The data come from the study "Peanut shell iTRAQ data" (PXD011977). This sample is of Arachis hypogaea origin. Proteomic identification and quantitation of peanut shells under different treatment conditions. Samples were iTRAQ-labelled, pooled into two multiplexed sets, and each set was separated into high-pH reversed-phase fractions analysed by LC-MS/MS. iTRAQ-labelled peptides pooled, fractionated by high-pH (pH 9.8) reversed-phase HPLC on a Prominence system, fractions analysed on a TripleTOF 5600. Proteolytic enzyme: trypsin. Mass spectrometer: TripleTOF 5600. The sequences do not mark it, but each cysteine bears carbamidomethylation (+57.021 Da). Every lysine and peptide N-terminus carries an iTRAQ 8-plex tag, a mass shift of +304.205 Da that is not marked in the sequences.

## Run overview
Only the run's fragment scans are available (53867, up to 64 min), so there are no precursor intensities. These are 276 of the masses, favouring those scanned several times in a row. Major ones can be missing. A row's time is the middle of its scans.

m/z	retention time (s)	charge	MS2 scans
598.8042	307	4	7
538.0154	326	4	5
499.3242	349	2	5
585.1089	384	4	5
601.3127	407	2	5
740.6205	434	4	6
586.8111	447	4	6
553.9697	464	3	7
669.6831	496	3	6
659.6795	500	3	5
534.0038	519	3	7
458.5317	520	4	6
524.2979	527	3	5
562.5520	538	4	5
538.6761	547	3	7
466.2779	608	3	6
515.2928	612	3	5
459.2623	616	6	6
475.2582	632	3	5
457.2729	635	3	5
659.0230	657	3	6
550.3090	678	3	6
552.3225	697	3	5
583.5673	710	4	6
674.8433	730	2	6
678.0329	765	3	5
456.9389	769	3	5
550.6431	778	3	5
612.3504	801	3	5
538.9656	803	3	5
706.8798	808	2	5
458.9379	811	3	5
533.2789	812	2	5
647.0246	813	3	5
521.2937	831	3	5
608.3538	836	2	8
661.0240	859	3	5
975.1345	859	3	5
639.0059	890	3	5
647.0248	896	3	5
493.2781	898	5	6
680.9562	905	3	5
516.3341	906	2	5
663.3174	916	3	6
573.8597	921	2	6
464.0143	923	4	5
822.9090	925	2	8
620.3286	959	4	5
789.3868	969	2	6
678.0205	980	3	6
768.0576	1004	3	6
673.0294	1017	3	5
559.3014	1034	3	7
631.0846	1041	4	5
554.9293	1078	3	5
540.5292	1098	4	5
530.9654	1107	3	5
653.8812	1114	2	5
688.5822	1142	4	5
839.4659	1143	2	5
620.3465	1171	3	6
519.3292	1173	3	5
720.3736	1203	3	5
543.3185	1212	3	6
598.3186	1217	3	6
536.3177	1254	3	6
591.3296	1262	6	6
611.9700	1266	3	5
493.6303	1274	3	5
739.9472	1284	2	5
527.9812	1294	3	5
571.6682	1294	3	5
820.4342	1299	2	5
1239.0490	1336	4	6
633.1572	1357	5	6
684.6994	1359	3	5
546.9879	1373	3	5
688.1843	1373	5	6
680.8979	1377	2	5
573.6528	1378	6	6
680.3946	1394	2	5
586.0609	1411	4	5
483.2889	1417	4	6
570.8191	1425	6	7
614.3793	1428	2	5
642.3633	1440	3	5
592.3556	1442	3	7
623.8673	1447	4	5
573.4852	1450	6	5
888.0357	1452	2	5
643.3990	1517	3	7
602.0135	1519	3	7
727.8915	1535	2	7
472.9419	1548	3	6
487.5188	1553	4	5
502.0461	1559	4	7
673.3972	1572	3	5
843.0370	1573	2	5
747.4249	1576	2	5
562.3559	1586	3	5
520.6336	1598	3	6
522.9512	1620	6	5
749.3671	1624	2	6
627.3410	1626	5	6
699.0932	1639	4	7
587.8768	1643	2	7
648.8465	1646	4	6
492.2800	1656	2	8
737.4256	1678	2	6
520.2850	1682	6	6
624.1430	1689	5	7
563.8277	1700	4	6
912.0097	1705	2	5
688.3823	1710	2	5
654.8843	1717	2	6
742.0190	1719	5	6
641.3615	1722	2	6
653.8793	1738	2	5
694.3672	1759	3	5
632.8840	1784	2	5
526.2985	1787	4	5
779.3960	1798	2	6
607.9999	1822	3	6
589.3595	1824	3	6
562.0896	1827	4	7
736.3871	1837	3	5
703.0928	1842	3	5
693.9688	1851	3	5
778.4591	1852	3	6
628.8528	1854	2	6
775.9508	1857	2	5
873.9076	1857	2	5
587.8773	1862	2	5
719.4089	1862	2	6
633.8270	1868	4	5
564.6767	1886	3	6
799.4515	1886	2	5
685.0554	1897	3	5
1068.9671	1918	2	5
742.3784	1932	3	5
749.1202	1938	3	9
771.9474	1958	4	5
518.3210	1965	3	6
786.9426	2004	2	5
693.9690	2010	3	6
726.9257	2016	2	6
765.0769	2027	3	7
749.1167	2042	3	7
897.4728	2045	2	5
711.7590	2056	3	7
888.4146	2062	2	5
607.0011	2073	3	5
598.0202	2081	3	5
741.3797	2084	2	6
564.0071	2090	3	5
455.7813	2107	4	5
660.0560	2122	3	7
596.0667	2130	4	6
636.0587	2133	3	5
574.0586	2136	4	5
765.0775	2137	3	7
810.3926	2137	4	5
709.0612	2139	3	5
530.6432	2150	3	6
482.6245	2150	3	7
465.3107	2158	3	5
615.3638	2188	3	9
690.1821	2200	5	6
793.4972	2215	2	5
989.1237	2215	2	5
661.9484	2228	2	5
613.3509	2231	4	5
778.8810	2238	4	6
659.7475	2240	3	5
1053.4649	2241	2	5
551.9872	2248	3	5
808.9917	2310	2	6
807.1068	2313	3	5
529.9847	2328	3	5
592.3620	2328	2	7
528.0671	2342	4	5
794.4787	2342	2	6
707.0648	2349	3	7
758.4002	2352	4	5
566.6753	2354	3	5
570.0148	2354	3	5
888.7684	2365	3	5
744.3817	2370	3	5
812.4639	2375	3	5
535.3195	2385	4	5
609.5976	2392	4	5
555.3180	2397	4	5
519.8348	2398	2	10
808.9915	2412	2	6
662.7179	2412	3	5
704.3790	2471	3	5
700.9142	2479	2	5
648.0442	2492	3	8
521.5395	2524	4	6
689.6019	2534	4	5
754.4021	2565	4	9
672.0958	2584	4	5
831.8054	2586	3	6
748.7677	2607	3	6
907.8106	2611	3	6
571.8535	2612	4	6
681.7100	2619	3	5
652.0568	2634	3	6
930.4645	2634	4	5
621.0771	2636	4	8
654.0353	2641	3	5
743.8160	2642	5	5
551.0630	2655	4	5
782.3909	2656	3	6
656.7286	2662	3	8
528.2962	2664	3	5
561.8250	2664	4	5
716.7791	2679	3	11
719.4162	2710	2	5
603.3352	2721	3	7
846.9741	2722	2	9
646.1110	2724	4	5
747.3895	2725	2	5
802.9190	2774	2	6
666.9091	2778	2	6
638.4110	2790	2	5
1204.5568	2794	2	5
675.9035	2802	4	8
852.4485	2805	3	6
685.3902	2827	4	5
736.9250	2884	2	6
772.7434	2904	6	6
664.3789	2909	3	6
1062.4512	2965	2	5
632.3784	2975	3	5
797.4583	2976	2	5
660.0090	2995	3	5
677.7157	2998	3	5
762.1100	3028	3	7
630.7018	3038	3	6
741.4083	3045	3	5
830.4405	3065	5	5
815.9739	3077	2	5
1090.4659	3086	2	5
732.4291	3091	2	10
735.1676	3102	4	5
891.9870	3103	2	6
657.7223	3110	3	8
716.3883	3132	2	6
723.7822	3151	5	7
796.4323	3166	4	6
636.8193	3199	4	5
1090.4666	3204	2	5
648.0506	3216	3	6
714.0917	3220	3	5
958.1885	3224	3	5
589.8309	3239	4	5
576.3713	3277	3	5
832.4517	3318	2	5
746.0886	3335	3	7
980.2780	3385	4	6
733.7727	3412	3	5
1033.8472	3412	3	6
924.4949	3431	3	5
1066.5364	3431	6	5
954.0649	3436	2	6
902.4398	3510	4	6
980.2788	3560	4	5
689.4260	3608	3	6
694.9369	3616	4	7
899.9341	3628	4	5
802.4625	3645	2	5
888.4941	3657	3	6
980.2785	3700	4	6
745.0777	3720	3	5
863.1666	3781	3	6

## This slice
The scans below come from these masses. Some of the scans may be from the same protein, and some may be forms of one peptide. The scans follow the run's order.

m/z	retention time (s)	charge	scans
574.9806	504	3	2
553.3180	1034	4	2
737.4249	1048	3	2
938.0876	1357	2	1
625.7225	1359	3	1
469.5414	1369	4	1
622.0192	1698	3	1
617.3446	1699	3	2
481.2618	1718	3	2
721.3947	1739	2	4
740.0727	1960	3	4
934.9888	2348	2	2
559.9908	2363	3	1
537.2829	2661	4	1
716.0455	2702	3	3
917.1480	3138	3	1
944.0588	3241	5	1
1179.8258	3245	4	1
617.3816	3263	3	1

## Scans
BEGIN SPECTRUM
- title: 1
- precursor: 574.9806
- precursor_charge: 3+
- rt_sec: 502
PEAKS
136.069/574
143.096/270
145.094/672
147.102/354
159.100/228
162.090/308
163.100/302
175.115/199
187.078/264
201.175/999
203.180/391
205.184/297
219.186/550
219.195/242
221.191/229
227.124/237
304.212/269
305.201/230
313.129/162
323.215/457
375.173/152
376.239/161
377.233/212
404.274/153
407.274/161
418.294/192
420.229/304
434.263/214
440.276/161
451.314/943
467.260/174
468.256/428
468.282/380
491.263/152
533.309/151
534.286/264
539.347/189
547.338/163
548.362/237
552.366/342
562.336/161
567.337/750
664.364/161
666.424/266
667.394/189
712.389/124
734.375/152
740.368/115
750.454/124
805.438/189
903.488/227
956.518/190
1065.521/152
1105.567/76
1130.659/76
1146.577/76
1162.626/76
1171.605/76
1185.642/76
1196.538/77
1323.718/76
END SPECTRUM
Best candidate: YVVSSDTDTK, fair
Protein: Serine/threonine protein phosphatase 2A regulatory subunit (Ahy_A06g028442, A0A445CR03), if the peptide is right
Peak identities: {"451.314": "y1", "552.366": "y2", "667.394": "y3", "468.282": "b1", "567.337": "b2", "666.424": "b3", "440.276": "a1", "539.347": "a2"}

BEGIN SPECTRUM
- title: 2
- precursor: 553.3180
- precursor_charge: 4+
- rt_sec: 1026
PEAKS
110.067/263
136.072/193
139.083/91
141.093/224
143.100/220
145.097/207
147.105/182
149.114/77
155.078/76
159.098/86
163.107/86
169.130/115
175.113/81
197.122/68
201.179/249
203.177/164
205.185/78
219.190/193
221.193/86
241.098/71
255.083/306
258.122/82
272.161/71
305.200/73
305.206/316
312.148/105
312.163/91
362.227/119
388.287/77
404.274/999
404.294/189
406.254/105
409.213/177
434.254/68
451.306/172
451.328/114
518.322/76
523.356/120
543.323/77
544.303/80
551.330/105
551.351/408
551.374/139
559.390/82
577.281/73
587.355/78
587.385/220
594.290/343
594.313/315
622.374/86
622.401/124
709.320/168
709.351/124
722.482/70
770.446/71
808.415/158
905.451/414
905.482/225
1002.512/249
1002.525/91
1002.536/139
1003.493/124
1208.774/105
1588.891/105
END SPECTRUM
Best candidate: VFAPGKPPVDYQGAR, firm
Protein: protein disulfide-isomerase (Ahy_B07g088217, A0A444YDZ8)
Peak identities: {"594.290": "y5", "709.320": "y6", "905.451": "y8", "1002.512": "y9", "1588.891": "y12", "404.274": "b1", "551.351": "b2", "1208.774": "b6", "577.281": "y5-NH3", "523.356": "a2", "409.213": "int PPVD", "587.385": "int PGK"}

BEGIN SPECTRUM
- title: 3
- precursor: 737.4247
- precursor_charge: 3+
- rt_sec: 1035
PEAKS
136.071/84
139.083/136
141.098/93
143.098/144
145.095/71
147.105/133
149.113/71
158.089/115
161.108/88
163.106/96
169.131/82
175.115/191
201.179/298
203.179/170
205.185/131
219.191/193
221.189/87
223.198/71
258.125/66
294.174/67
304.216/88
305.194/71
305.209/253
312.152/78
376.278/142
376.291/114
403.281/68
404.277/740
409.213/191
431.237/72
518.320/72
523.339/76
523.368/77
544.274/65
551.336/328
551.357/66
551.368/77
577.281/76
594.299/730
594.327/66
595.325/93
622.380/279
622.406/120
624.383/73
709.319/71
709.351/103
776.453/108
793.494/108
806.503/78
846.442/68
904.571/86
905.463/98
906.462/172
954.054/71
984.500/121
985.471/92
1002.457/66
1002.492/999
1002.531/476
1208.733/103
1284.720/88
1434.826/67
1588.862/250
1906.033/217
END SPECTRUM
The same neutral mass as scan 2, in a different charge state and at about the same time. The peaks in common include that scan's b1, y5, y6, y9 and y12.
Best candidate: VFAPGKPPVDYQGAR, firm
Protein: protein disulfide-isomerase (Ahy_B07g088217, A0A444YDZ8)
Peak identities: {"175.115": "y1", "431.237": "y4", "594.299": "y5", "709.319": "y6", "1002.492": "y9", "1588.862": "y12", "404.277": "b1", "551.336": "b2", "622.380": "b3", "776.453": "b5", "1208.733": "b6", "158.089": "y1-NH3", "985.471": "y9-NH3", "376.278": "a1", "312.152": "int PVD", "305.209": "whole tag"}

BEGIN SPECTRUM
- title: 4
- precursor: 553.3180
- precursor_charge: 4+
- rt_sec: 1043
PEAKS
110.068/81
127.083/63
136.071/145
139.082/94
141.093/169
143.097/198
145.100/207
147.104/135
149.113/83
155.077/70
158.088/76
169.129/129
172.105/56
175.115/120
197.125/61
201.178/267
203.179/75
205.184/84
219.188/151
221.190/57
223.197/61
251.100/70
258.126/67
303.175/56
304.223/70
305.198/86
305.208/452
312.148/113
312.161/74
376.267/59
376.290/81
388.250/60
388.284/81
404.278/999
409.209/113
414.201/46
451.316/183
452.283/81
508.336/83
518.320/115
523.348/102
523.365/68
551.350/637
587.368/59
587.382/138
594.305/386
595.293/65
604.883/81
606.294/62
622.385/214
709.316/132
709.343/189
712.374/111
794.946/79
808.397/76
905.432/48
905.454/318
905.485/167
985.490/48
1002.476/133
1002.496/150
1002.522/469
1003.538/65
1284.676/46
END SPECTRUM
Same precursor as scan 2 and at about the same time. Shared peaks include that scan's b1, b2, y5, y6, y8 and y9.
Best candidate: VFAPGKPPVDYQGAR, firm
Protein: protein disulfide-isomerase (Ahy_B07g088217, A0A444YDZ8)
Peak identities: {"175.115": "y1", "303.175": "y3", "594.305": "y5", "709.316": "y6", "808.397": "y7", "905.454": "y8", "1002.496": "y9", "794.946": "y12++", "404.278": "b1", "551.350": "b2", "622.385": "b3", "604.883": "b6++", "985.490": "y9-NH3", "376.290": "a1", "523.348": "a2", "409.209": "int PPVD", "587.382": "int PGK"}

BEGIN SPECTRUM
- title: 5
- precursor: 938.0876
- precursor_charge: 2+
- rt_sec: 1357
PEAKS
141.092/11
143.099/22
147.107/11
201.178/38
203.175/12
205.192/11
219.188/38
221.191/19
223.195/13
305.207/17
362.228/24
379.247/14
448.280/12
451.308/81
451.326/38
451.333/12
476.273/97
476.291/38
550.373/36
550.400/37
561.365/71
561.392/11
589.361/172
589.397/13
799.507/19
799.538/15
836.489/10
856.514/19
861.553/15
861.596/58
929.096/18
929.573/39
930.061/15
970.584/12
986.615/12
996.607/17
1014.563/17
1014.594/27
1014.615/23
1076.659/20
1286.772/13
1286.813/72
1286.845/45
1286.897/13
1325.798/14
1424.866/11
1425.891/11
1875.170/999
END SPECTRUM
Best candidate: GNLPLGGTPTIVK, firm
Protein: protein disulfide-isomerase (Ahy_B07g088217, A0A444YDZ8)
Peak identities: {"451.326": "y1", "550.400": "y2", "1076.659": "y8", "1286.813": "y10", "362.228": "b1", "476.273": "b2", "589.361": "b3", "799.507": "b5", "856.514": "b6", "1014.594": "b8", "1325.798": "b11", "1424.866": "b12", "448.280": "a2", "561.365": "a3", "929.096": "prec-H2O++", "929.573": "prec-NH3++", "1875.170": "prec"}

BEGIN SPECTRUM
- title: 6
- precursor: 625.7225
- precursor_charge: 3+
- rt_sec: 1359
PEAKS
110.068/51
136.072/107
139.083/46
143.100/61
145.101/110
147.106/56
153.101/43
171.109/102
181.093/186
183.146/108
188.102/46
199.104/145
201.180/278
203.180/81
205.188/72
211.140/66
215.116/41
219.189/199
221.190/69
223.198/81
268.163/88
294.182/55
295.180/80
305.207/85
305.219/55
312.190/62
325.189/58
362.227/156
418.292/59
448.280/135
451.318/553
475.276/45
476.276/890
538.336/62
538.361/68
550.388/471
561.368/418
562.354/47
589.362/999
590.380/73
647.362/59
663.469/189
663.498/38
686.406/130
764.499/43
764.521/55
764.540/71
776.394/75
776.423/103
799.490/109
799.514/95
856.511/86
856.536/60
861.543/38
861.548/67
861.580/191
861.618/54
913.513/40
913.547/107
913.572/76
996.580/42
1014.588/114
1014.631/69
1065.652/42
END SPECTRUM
Same neutral mass as scan 5, at another charge and at about the same time. The peaks in common include scan 5's b1, b2, b3, b5, b6, b8, y1 and y2.
Best candidate: GNLPLGGTPTIVK, firm
Protein: protein disulfide-isomerase (Ahy_B07g088217, A0A444YDZ8)
Peak identities: {"451.318": "y1", "550.388": "y2", "663.469": "y3", "764.521": "y4", "861.580": "y5", "362.227": "b1", "476.276": "b2", "589.362": "b3", "686.406": "b4", "799.490": "b5", "856.511": "b6", "913.547": "b7", "1014.588": "b8", "996.580": "b8-H2O", "448.280": "a2", "561.368": "a3", "268.163": "int PLG", "294.182": "int PTI-H2O", "312.190": "int PTI", "325.189": "int NLP"}

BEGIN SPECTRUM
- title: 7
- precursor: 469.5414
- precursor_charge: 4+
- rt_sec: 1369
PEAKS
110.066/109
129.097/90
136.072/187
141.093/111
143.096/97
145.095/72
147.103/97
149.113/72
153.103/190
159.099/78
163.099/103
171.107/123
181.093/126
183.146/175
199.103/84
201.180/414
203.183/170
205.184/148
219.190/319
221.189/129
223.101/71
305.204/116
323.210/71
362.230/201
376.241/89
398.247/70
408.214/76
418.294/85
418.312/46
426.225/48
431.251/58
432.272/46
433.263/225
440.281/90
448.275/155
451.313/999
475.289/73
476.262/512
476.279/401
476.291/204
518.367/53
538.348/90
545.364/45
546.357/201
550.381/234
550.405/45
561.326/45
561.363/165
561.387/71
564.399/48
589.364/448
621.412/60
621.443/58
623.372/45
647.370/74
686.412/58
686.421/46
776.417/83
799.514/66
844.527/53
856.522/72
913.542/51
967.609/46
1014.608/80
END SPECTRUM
The same neutral mass as scan 6, in a different charge state and at about the same time. Shared peaks include that scan's b2, b3, b4, b6, b7, b8, y1 and y2.
Best candidate: GNLPLGGTPTIVK, firm
Protein: protein disulfide-isomerase (Ahy_B07g088217, A0A444YDZ8)
Peak identities: {"451.313": "y1", "550.381": "y2", "362.230": "b1", "476.279": "b2", "589.364": "b3", "686.412": "b4", "799.514": "b5", "856.522": "b6", "913.542": "b7", "1014.608": "b8", "448.275": "a2", "561.363": "a3"}

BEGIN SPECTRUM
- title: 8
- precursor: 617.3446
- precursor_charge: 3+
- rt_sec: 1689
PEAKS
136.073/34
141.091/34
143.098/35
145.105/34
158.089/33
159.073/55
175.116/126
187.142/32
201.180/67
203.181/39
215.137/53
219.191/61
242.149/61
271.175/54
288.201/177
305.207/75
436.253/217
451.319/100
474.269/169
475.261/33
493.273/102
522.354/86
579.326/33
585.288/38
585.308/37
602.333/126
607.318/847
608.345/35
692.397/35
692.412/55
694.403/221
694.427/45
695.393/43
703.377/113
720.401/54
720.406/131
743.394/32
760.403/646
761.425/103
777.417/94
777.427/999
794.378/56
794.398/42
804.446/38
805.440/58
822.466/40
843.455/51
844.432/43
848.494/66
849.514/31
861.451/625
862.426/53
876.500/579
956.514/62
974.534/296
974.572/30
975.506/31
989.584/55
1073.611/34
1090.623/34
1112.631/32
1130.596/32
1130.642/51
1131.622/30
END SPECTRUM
Best candidate: MGNIGVLTGTQGEIR, firm
Protein: peroxidase (Ahy_A04g020868, A0A445DIV1)
Peak identities: {"175.116": "y1", "288.201": "y2", "474.269": "y4", "602.333": "y5", "703.377": "y6", "760.403": "y7", "861.451": "y8", "974.534": "y9", "1073.611": "y10", "1130.596": "y11", "436.253": "b1", "493.273": "b2", "607.318": "b3", "720.401": "b4", "777.427": "b5", "876.500": "b6", "989.584": "b7", "1090.623": "b8", "271.175": "y2-NH3", "585.308": "y5-NH3", "844.432": "y8-NH3", "956.514": "y9-H2O", "475.261": "b2-H2O", "579.326": "a3", "692.412": "a4", "848.494": "a6"}

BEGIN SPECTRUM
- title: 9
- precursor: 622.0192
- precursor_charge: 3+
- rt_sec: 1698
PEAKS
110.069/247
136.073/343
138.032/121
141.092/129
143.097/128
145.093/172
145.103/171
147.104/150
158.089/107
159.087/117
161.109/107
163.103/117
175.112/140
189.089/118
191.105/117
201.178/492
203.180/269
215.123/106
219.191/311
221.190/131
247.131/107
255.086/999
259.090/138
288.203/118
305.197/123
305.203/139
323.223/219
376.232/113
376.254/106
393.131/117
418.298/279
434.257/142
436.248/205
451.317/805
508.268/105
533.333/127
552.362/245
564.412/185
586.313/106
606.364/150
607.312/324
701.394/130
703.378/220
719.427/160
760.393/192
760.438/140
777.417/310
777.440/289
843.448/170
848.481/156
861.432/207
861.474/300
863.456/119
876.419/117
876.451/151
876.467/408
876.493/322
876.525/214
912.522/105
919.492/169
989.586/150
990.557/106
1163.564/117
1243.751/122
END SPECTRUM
Best candidate: MGNIGVLTGDQGEIR, speculative
Protein: a variant or close relative of peroxidase (Ahy_A04g020868, A0A445DIV1), if the peptide is right
Peak identities: {"288.203": "y2", "436.248": "b1", "607.312": "b3", "777.417": "b5", "876.493": "b6", "989.586": "b7", "158.089": "y1-NH3", "703.378": "b4-NH3", "760.393": "b5-NH3"}

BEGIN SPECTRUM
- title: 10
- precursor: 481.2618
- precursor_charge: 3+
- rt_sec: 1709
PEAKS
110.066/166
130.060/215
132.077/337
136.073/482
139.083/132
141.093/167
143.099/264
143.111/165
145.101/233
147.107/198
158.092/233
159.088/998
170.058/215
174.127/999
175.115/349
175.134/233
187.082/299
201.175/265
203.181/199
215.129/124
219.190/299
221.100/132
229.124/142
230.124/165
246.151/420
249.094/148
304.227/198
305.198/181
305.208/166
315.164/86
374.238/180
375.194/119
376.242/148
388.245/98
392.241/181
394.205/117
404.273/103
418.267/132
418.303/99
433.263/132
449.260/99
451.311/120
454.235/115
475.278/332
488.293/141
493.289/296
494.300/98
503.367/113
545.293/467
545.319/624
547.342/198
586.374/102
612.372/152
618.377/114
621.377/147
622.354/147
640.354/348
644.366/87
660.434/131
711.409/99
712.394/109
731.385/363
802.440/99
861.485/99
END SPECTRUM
Best candidate: STFAWGLEAR, firm
Protein: Asparagine synthetase [glutamine-hydrolyzing] (Ahy_A07g032414, A0A444YB10)
Peak identities: {"175.115": "y1", "246.151": "y2", "375.194": "y3", "545.293": "y5", "731.385": "y6", "392.241": "b1", "493.289": "b2", "640.354": "b3", "711.409": "b4", "158.092": "y1-NH3", "229.124": "y2-NH3", "475.278": "b2-H2O", "622.354": "b3-H2O", "612.372": "a3", "159.088": "W immonium", "305.208": "whole tag"}

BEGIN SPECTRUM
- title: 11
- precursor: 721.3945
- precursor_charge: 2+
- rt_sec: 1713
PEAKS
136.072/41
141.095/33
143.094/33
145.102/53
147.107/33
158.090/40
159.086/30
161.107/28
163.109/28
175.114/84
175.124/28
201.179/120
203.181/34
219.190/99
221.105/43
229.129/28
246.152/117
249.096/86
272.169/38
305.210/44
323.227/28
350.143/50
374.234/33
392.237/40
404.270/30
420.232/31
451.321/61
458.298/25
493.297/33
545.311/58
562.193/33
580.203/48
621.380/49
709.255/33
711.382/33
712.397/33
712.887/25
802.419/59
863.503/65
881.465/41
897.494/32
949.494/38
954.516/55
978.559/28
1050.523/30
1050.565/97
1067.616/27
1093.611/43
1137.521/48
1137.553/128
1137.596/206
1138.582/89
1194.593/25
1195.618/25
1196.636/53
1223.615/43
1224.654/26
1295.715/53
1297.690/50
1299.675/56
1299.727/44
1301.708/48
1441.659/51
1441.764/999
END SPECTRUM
The same neutral mass as scan 10, in a different charge state and at about the same time. Shared peaks include scan 10's b1, b2 and y2.
Best candidate: STFAWGLEAR, firm
Protein: Asparagine synthetase [glutamine-hydrolyzing] (Ahy_A07g032414, A0A444YB10)
Peak identities: {"175.124": "y1", "246.152": "y2", "545.311": "y5", "802.419": "y7", "949.494": "y8", "1050.523": "y9", "392.237": "b1", "493.297": "b2", "897.494": "b5", "954.516": "b6", "1196.636": "b8", "158.090": "y1-NH3", "229.129": "y2-NH3", "712.397": "prec-H2O++", "712.887": "prec-NH3++"}

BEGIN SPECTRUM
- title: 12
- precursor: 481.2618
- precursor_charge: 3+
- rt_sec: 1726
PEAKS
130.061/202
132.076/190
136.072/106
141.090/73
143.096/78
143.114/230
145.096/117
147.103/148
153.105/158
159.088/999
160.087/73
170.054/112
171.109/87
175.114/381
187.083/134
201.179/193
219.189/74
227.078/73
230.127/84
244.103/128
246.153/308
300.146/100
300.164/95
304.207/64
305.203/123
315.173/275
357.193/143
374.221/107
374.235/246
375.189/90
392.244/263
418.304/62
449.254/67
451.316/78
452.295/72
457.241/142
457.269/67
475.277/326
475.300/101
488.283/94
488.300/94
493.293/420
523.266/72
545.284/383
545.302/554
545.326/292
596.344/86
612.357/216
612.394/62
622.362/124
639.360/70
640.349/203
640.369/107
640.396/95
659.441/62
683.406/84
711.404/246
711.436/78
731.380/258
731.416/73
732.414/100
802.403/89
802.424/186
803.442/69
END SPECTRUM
Same precursor as scan 10 and at about the same time. The peaks in common include that scan's b1, b2, b3, b4, y2, y5 and y6.
Best candidate: STFAWGLEAR, firm
Protein: Asparagine synthetase [glutamine-hydrolyzing] (Ahy_A07g032414, A0A444YB10)
Peak identities: {"246.153": "y2", "488.283": "y4", "545.302": "y5", "731.380": "y6", "802.424": "y7", "392.244": "b1", "493.293": "b2", "640.369": "b3", "711.404": "b4", "357.193": "y3-H2O", "475.277": "b2-H2O", "622.362": "b3-H2O", "612.357": "a3", "683.406": "a4"}

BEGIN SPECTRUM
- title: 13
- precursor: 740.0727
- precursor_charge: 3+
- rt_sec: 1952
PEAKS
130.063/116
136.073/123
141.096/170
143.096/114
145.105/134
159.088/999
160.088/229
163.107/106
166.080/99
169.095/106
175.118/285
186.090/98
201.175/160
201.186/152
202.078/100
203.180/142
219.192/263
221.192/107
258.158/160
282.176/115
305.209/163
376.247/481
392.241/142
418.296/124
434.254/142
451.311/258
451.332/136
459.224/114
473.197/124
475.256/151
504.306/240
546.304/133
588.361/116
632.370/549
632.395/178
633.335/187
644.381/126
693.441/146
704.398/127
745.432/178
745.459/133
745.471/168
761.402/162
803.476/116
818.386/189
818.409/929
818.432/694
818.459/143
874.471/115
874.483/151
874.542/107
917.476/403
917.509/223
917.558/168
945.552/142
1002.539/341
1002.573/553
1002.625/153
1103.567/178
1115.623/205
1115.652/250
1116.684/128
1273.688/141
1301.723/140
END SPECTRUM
Best candidate: AQQLEAGLWVGQSASNVR, firm
Protein: AAA+ ATPase domain-containing protein (Ahy_A09g044176, A0A445BJM4)
Peak identities: {"175.118": "y1", "475.256": "y4", "546.304": "y5", "633.335": "y6", "761.402": "y7", "818.409": "y8", "917.476": "y9", "1103.567": "y10", "1273.688": "y12", "376.247": "b1", "504.306": "b2", "632.370": "b3", "745.459": "b4", "874.483": "b5", "1002.539": "b7", "1115.623": "b8", "1301.723": "b9"}

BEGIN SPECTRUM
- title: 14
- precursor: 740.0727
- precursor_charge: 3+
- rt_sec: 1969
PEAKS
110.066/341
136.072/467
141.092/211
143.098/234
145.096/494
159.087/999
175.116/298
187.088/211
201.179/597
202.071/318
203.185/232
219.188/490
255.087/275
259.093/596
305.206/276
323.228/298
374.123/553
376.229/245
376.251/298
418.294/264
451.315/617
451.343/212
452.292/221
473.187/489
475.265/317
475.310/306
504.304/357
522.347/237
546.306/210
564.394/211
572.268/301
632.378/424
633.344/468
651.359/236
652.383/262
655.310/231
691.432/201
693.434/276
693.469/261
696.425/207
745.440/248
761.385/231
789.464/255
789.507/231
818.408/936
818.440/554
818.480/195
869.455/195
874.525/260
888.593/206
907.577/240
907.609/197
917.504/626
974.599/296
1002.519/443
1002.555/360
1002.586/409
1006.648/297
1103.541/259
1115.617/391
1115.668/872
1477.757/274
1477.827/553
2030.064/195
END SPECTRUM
Same precursor as scan 13 and at about the same time. Recurring here: that scan's b7, b8, y1, y4, y5, y6, y7 and y8.
Best candidate: AQQLEAGLWVGQSASNVR, firm
Protein: AAA+ ATPase domain-containing protein (Ahy_A09g044176, A0A445BJM4)
Peak identities: {"175.116": "y1", "475.265": "y4", "546.306": "y5", "633.344": "y6", "761.385": "y7", "818.408": "y8", "1103.541": "y10", "376.251": "b1", "504.304": "b2", "632.378": "b3", "745.440": "b4", "1002.555": "b7", "1115.617": "b8"}

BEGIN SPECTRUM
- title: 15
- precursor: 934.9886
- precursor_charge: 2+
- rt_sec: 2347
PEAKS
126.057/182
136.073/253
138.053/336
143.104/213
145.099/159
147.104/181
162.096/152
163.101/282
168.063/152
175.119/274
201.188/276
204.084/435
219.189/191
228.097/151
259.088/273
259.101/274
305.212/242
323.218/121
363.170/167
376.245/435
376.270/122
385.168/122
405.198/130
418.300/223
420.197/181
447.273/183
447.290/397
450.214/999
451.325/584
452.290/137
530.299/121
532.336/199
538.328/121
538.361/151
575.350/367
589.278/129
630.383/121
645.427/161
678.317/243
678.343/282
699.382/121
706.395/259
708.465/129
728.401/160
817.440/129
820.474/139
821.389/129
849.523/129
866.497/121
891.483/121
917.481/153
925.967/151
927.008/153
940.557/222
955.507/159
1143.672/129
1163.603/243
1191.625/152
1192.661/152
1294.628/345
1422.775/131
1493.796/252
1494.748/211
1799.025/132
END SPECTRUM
Best candidate: AAQMLSGIDLDSGMR, firm
Protein: COP9 signalosome complex subunit 4 (Ahy_A05g024316, A0A444Z4W5)
Peak identities: {"175.119": "y1", "450.214": "y4", "678.317": "y6", "1294.628": "y12", "376.245": "b1", "447.290": "b2", "575.350": "b3", "706.395": "b4", "1191.625": "b9", "925.967": "prec-H2O++", "305.212": "whole tag"}

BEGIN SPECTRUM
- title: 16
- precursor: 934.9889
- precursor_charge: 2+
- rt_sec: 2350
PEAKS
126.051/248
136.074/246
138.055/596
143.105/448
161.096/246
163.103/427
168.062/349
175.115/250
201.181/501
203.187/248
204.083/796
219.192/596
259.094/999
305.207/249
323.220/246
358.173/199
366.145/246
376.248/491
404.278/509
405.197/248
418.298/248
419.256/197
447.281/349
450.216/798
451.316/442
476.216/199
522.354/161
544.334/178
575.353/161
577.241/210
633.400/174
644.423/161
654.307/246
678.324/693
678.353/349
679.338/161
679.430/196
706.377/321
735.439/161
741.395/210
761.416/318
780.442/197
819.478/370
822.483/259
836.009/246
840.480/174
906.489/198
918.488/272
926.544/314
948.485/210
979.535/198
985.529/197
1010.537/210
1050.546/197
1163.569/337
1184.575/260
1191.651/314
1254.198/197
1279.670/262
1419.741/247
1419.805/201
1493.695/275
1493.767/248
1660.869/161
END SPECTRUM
The same precursor as scan 15 and at about the same time. Recurring here: scan 15's b1, b2, b3, b9, y4 and y6.
Best candidate: AAQMLSGIDLDSGMR, firm
Protein: COP9 signalosome complex subunit 4 (Ahy_A05g024316, A0A444Z4W5)
Peak identities: {"450.216": "y4", "678.324": "y6", "1163.569": "y11", "1493.695": "y14", "376.248": "b1", "447.281": "b2", "575.353": "b3", "706.377": "b4", "819.478": "b5", "906.489": "b6", "1191.651": "b9", "1419.741": "b11"}

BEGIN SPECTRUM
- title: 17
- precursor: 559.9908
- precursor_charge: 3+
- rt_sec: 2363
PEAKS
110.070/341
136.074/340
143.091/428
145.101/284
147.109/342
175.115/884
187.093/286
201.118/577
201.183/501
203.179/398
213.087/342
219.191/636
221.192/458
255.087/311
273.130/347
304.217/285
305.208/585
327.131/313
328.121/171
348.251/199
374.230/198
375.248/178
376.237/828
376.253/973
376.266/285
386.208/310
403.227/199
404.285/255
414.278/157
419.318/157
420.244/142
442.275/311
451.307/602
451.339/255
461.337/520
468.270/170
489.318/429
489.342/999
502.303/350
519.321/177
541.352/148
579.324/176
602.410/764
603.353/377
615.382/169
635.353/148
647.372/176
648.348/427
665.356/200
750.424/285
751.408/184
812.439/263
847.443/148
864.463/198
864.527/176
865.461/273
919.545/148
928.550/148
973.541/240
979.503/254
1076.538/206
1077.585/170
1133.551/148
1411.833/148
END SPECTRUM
Best candidate: ALLPDNFTVLDR, firm
Protein: COP9 signalosome complex subunit 4 (Ahy_A05g024316, A0A444Z4W5)
Peak identities: {"403.227": "y3", "502.303": "y4", "603.353": "y5", "750.424": "y6", "864.463": "y7", "979.503": "y8", "1076.538": "y9", "376.253": "b1", "489.342": "b2", "602.410": "b3", "928.550": "b6", "386.208": "y3-NH3", "847.443": "y7-NH3", "348.251": "a1", "461.337": "a2", "327.131": "int PDN"}

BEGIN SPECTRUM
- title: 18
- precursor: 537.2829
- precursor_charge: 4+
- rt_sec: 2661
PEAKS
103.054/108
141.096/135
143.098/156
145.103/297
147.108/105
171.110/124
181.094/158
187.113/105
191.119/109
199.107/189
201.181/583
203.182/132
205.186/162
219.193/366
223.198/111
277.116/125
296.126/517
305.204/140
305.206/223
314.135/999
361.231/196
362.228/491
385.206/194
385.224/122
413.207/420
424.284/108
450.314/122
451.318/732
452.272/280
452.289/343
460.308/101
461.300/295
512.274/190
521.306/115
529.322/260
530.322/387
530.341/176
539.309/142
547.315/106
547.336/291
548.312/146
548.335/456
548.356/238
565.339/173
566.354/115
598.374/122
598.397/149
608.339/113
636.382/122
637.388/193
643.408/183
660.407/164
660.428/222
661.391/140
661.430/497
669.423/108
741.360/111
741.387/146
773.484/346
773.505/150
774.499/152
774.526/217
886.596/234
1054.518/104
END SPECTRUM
Best candidate: FSSDQNAFFEAFK, good
Protein: peroxidase (Ahy_A04g020868, A0A445DIV1)
Peak identities: {"451.318": "y1", "598.397": "y2", "669.423": "y3", "452.289": "b1", "539.309": "b2", "741.360": "b4", "1054.518": "b7", "521.306": "b2-H2O", "608.339": "b3-H2O", "424.284": "a1"}

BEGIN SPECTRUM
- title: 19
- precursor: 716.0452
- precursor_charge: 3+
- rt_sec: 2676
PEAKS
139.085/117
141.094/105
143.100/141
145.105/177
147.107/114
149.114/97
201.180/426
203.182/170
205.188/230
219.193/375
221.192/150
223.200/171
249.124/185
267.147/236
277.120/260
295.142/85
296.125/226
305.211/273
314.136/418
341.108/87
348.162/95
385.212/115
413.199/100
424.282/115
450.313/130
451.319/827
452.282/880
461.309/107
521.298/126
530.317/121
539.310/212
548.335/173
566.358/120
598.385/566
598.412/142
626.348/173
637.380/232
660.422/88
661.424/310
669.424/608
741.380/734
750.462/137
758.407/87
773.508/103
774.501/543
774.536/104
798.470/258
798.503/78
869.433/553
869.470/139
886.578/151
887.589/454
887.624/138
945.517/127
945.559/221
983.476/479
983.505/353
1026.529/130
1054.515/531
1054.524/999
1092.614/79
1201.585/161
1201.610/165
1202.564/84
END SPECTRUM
The same neutral mass as scan 18, at another charge and at about the same time. The peaks in common include that scan's b1, b2, b7, y1, y2 and y3.
Best candidate: FSSDQNAFFEAFK, firm
Protein: peroxidase (Ahy_A04g020868, A0A445DIV1)
Peak identities: {"451.319": "y1", "598.385": "y2", "669.424": "y3", "798.470": "y4", "1092.614": "y6", "452.282": "b1", "539.310": "b2", "626.348": "b3", "741.380": "b4", "869.433": "b5", "983.476": "b6", "1054.515": "b7", "1201.585": "b8", "521.298": "b2-H2O", "424.282": "a1", "305.211": "whole tag"}
Another precursor seems to contribute: GVSLLLPTDVVIADK, charge 3, m/z 716.78; its peaks: b3 548.335, y3 637.380, b4 661.424, b5 774.501, b6 887.589

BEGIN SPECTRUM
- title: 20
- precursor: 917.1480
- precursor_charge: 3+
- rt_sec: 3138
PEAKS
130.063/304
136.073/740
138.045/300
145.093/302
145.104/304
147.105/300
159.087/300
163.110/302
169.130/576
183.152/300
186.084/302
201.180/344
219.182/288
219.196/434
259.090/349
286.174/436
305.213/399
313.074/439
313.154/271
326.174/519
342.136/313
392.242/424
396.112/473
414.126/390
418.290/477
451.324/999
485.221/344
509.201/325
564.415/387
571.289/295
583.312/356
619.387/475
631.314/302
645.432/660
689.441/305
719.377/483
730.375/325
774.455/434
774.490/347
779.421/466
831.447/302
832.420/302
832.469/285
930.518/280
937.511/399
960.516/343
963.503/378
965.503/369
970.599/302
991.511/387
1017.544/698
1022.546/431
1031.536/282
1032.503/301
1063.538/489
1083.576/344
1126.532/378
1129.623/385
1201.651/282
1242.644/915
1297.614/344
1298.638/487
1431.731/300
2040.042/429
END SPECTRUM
Best candidate: unknown

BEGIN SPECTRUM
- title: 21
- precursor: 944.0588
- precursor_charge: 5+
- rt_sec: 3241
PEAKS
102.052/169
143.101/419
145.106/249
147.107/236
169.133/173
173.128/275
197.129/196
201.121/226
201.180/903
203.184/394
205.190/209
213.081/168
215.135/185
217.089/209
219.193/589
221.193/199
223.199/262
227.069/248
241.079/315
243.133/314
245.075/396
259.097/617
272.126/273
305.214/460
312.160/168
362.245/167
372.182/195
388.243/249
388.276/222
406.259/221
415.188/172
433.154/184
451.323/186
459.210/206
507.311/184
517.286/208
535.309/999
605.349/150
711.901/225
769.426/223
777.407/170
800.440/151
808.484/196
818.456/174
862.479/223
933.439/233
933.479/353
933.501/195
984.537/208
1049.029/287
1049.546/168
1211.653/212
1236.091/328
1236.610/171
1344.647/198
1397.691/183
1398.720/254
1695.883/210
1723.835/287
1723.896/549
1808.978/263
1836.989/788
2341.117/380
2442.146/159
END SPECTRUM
Best candidate: TEPWDGKDGEIMEEDEFSLEELMGEDSSNKDEL, good
Protein: protein disulfide-isomerase (Ahy_B07g088217, A0A444YDZ8)
Peak identities: {"808.484": "y4", "1397.691": "y10", "406.259": "b1", "535.309": "b2", "818.456": "b4", "933.479": "b5", "711.901": "b7++", "769.426": "b8++", "1723.896": "b10", "1836.989": "b11", "1049.029": "b13++", "2341.117": "b15", "243.133": "y2-H2O", "517.286": "b2-H2O", "800.440": "b4-H2O", "507.311": "a2", "1808.978": "a11", "372.182": "int LEE", "415.188": "int DGEI", "305.214": "whole tag"}

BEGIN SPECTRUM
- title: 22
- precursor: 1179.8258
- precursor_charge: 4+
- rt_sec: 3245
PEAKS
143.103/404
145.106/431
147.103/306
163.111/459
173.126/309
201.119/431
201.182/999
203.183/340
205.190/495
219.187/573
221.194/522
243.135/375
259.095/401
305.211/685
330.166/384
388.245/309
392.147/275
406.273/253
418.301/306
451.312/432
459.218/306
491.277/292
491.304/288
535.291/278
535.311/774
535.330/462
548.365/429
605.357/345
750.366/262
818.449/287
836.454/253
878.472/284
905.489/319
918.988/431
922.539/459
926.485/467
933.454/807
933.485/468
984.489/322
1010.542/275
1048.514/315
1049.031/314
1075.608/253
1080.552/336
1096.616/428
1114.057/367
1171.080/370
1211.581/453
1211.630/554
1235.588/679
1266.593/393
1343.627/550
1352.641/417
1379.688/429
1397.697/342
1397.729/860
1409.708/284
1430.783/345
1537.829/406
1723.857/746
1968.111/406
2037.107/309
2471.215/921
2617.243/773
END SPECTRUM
Same neutral mass as scan 21, in a different charge state and at about the same time. Recurring here: that scan's b2, b4, b13++ and y10.
Best candidate: TEPWDGKDGEIMEEDEFSLEELMGEDSSNKDEL, good
Protein: protein disulfide-isomerase (Ahy_B07g088217, A0A444YDZ8)
Peak identities: {"922.539": "y5", "1211.630": "y8", "1397.697": "y10", "535.311": "b2", "818.449": "b4", "933.454": "b5", "1537.829": "b8", "1723.857": "b10", "918.988": "b11++", "984.489": "b12++", "1049.031": "b13++", "1171.080": "b15++", "1235.588": "b16++", "2617.243": "b17", "1352.641": "b18++", "243.135": "y2-H2O", "905.489": "y5-NH3", "1379.688": "y10-H2O", "1343.627": "b18-H2O++", "330.166": "int SLE", "392.147": "int DEF", "605.357": "int DGK"}

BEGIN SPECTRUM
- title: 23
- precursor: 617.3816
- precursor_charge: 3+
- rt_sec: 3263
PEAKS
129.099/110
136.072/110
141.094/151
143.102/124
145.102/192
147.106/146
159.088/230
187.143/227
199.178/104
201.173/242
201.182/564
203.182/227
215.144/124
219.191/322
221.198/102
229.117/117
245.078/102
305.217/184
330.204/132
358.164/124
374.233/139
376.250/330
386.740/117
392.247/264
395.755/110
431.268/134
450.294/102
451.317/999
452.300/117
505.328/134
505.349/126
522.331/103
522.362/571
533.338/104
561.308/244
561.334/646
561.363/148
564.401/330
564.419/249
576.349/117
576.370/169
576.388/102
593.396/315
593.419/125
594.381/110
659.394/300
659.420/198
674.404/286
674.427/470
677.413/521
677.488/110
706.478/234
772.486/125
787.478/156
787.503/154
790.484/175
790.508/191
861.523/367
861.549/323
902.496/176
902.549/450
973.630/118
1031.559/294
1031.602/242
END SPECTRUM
Best candidate: AGQIIDEILAAK, firm
Protein: AAA+ ATPase domain-containing protein (Ahy_A09g044176, A0A445BJM4)
Peak identities: {"451.317": "y1", "522.362": "y2", "593.396": "y3", "706.478": "y4", "376.250": "b1", "561.334": "b3", "674.404": "b4", "787.503": "b5", "1031.559": "b7", "505.328": "y2-NH3", "576.370": "y3-NH3", "533.338": "a3", "358.164": "int IDE"}

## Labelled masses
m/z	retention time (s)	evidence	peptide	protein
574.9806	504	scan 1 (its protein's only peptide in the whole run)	YVVSSDTDTK (uncertain)	Serine/threonine protein phosphatase 2A regulatory subunit (A0A445CR03), if the peptide is right (rests on one peptide)
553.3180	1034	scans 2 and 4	VFAPGKPPVDYQGAR	protein disulfide-isomerase (A0A444YDZ8)
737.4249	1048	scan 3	VFAPGKPPVDYQGAR	protein disulfide-isomerase (A0A444YDZ8)
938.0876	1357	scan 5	GNLPLGGTPTIVK	protein disulfide-isomerase (A0A444YDZ8)
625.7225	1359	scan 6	GNLPLGGTPTIVK	protein disulfide-isomerase (A0A444YDZ8)
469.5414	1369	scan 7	GNLPLGGTPTIVK	protein disulfide-isomerase (A0A444YDZ8)
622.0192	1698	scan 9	MGNIGVLTGDQGEIR (only a guess)	a variant or close relative of peroxidase (A0A445DIV1), if the peptide is right
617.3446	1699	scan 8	MGNIGVLTGTQGEIR	peroxidase (A0A445DIV1)
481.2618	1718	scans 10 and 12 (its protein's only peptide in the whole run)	STFAWGLEAR	Asparagine synthetase [glutamine-hydrolyzing] (A0A444YB10) (rests on one peptide)
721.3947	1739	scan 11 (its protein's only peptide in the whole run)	STFAWGLEAR	Asparagine synthetase [glutamine-hydrolyzing] (A0A444YB10) (rests on one peptide)
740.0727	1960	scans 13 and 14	AQQLEAGLWVGQSASNVR	AAA+ ATPase domain-containing protein (A0A445BJM4)
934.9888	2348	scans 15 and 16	AAQMLSGIDLDSGMR	COP9 signalosome complex subunit 4 (A0A444Z4W5)
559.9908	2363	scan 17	ALLPDNFTVLDR	COP9 signalosome complex subunit 4 (A0A444Z4W5)
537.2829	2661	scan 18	FSSDQNAFFEAFK	peroxidase (A0A445DIV1)
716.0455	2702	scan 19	FSSDQNAFFEAFK	peroxidase (A0A445DIV1)
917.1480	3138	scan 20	not assigned	-
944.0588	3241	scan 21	TEPWDGKDGEIMEEDEFSLEELMGEDSSNKDEL	protein disulfide-isomerase (A0A444YDZ8)
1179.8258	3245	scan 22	TEPWDGKDGEIMEEDEFSLEELMGEDSSNKDEL	protein disulfide-isomerase (A0A444YDZ8)
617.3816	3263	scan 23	AGQIIDEILAAK	AAA+ ATPase domain-containing protein (A0A445BJM4)

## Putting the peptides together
- Scans 2, 3, 4, 5, 6, 7, 21 and 22: 3 peptides of protein disulfide-isomerase (Ahy_B07g088217, A0A444YDZ8). These scans cover residues 111-125 and 403-448 of its 448 residues.
- Scans 8, 18 and 19: 2 peptides of peroxidase (Ahy_A04g020868, A0A445DIV1). These scans cover residues 291-303 and 309-323 of its 1189 residues. Scan 9 may belong here too.
- Scans 13, 14 and 23: 2 peptides of AAA+ ATPase domain-containing protein (Ahy_A09g044176, A0A445BJM4). These scans cover residues 197-208 and 819-836 of its 1284 residues.
- Scans 15, 16 and 17: 2 peptides of COP9 signalosome complex subunit 4 (Ahy_A05g024316, A0A444Z4W5). These scans cover residues 115-129 and 290-301 of its 397 residues.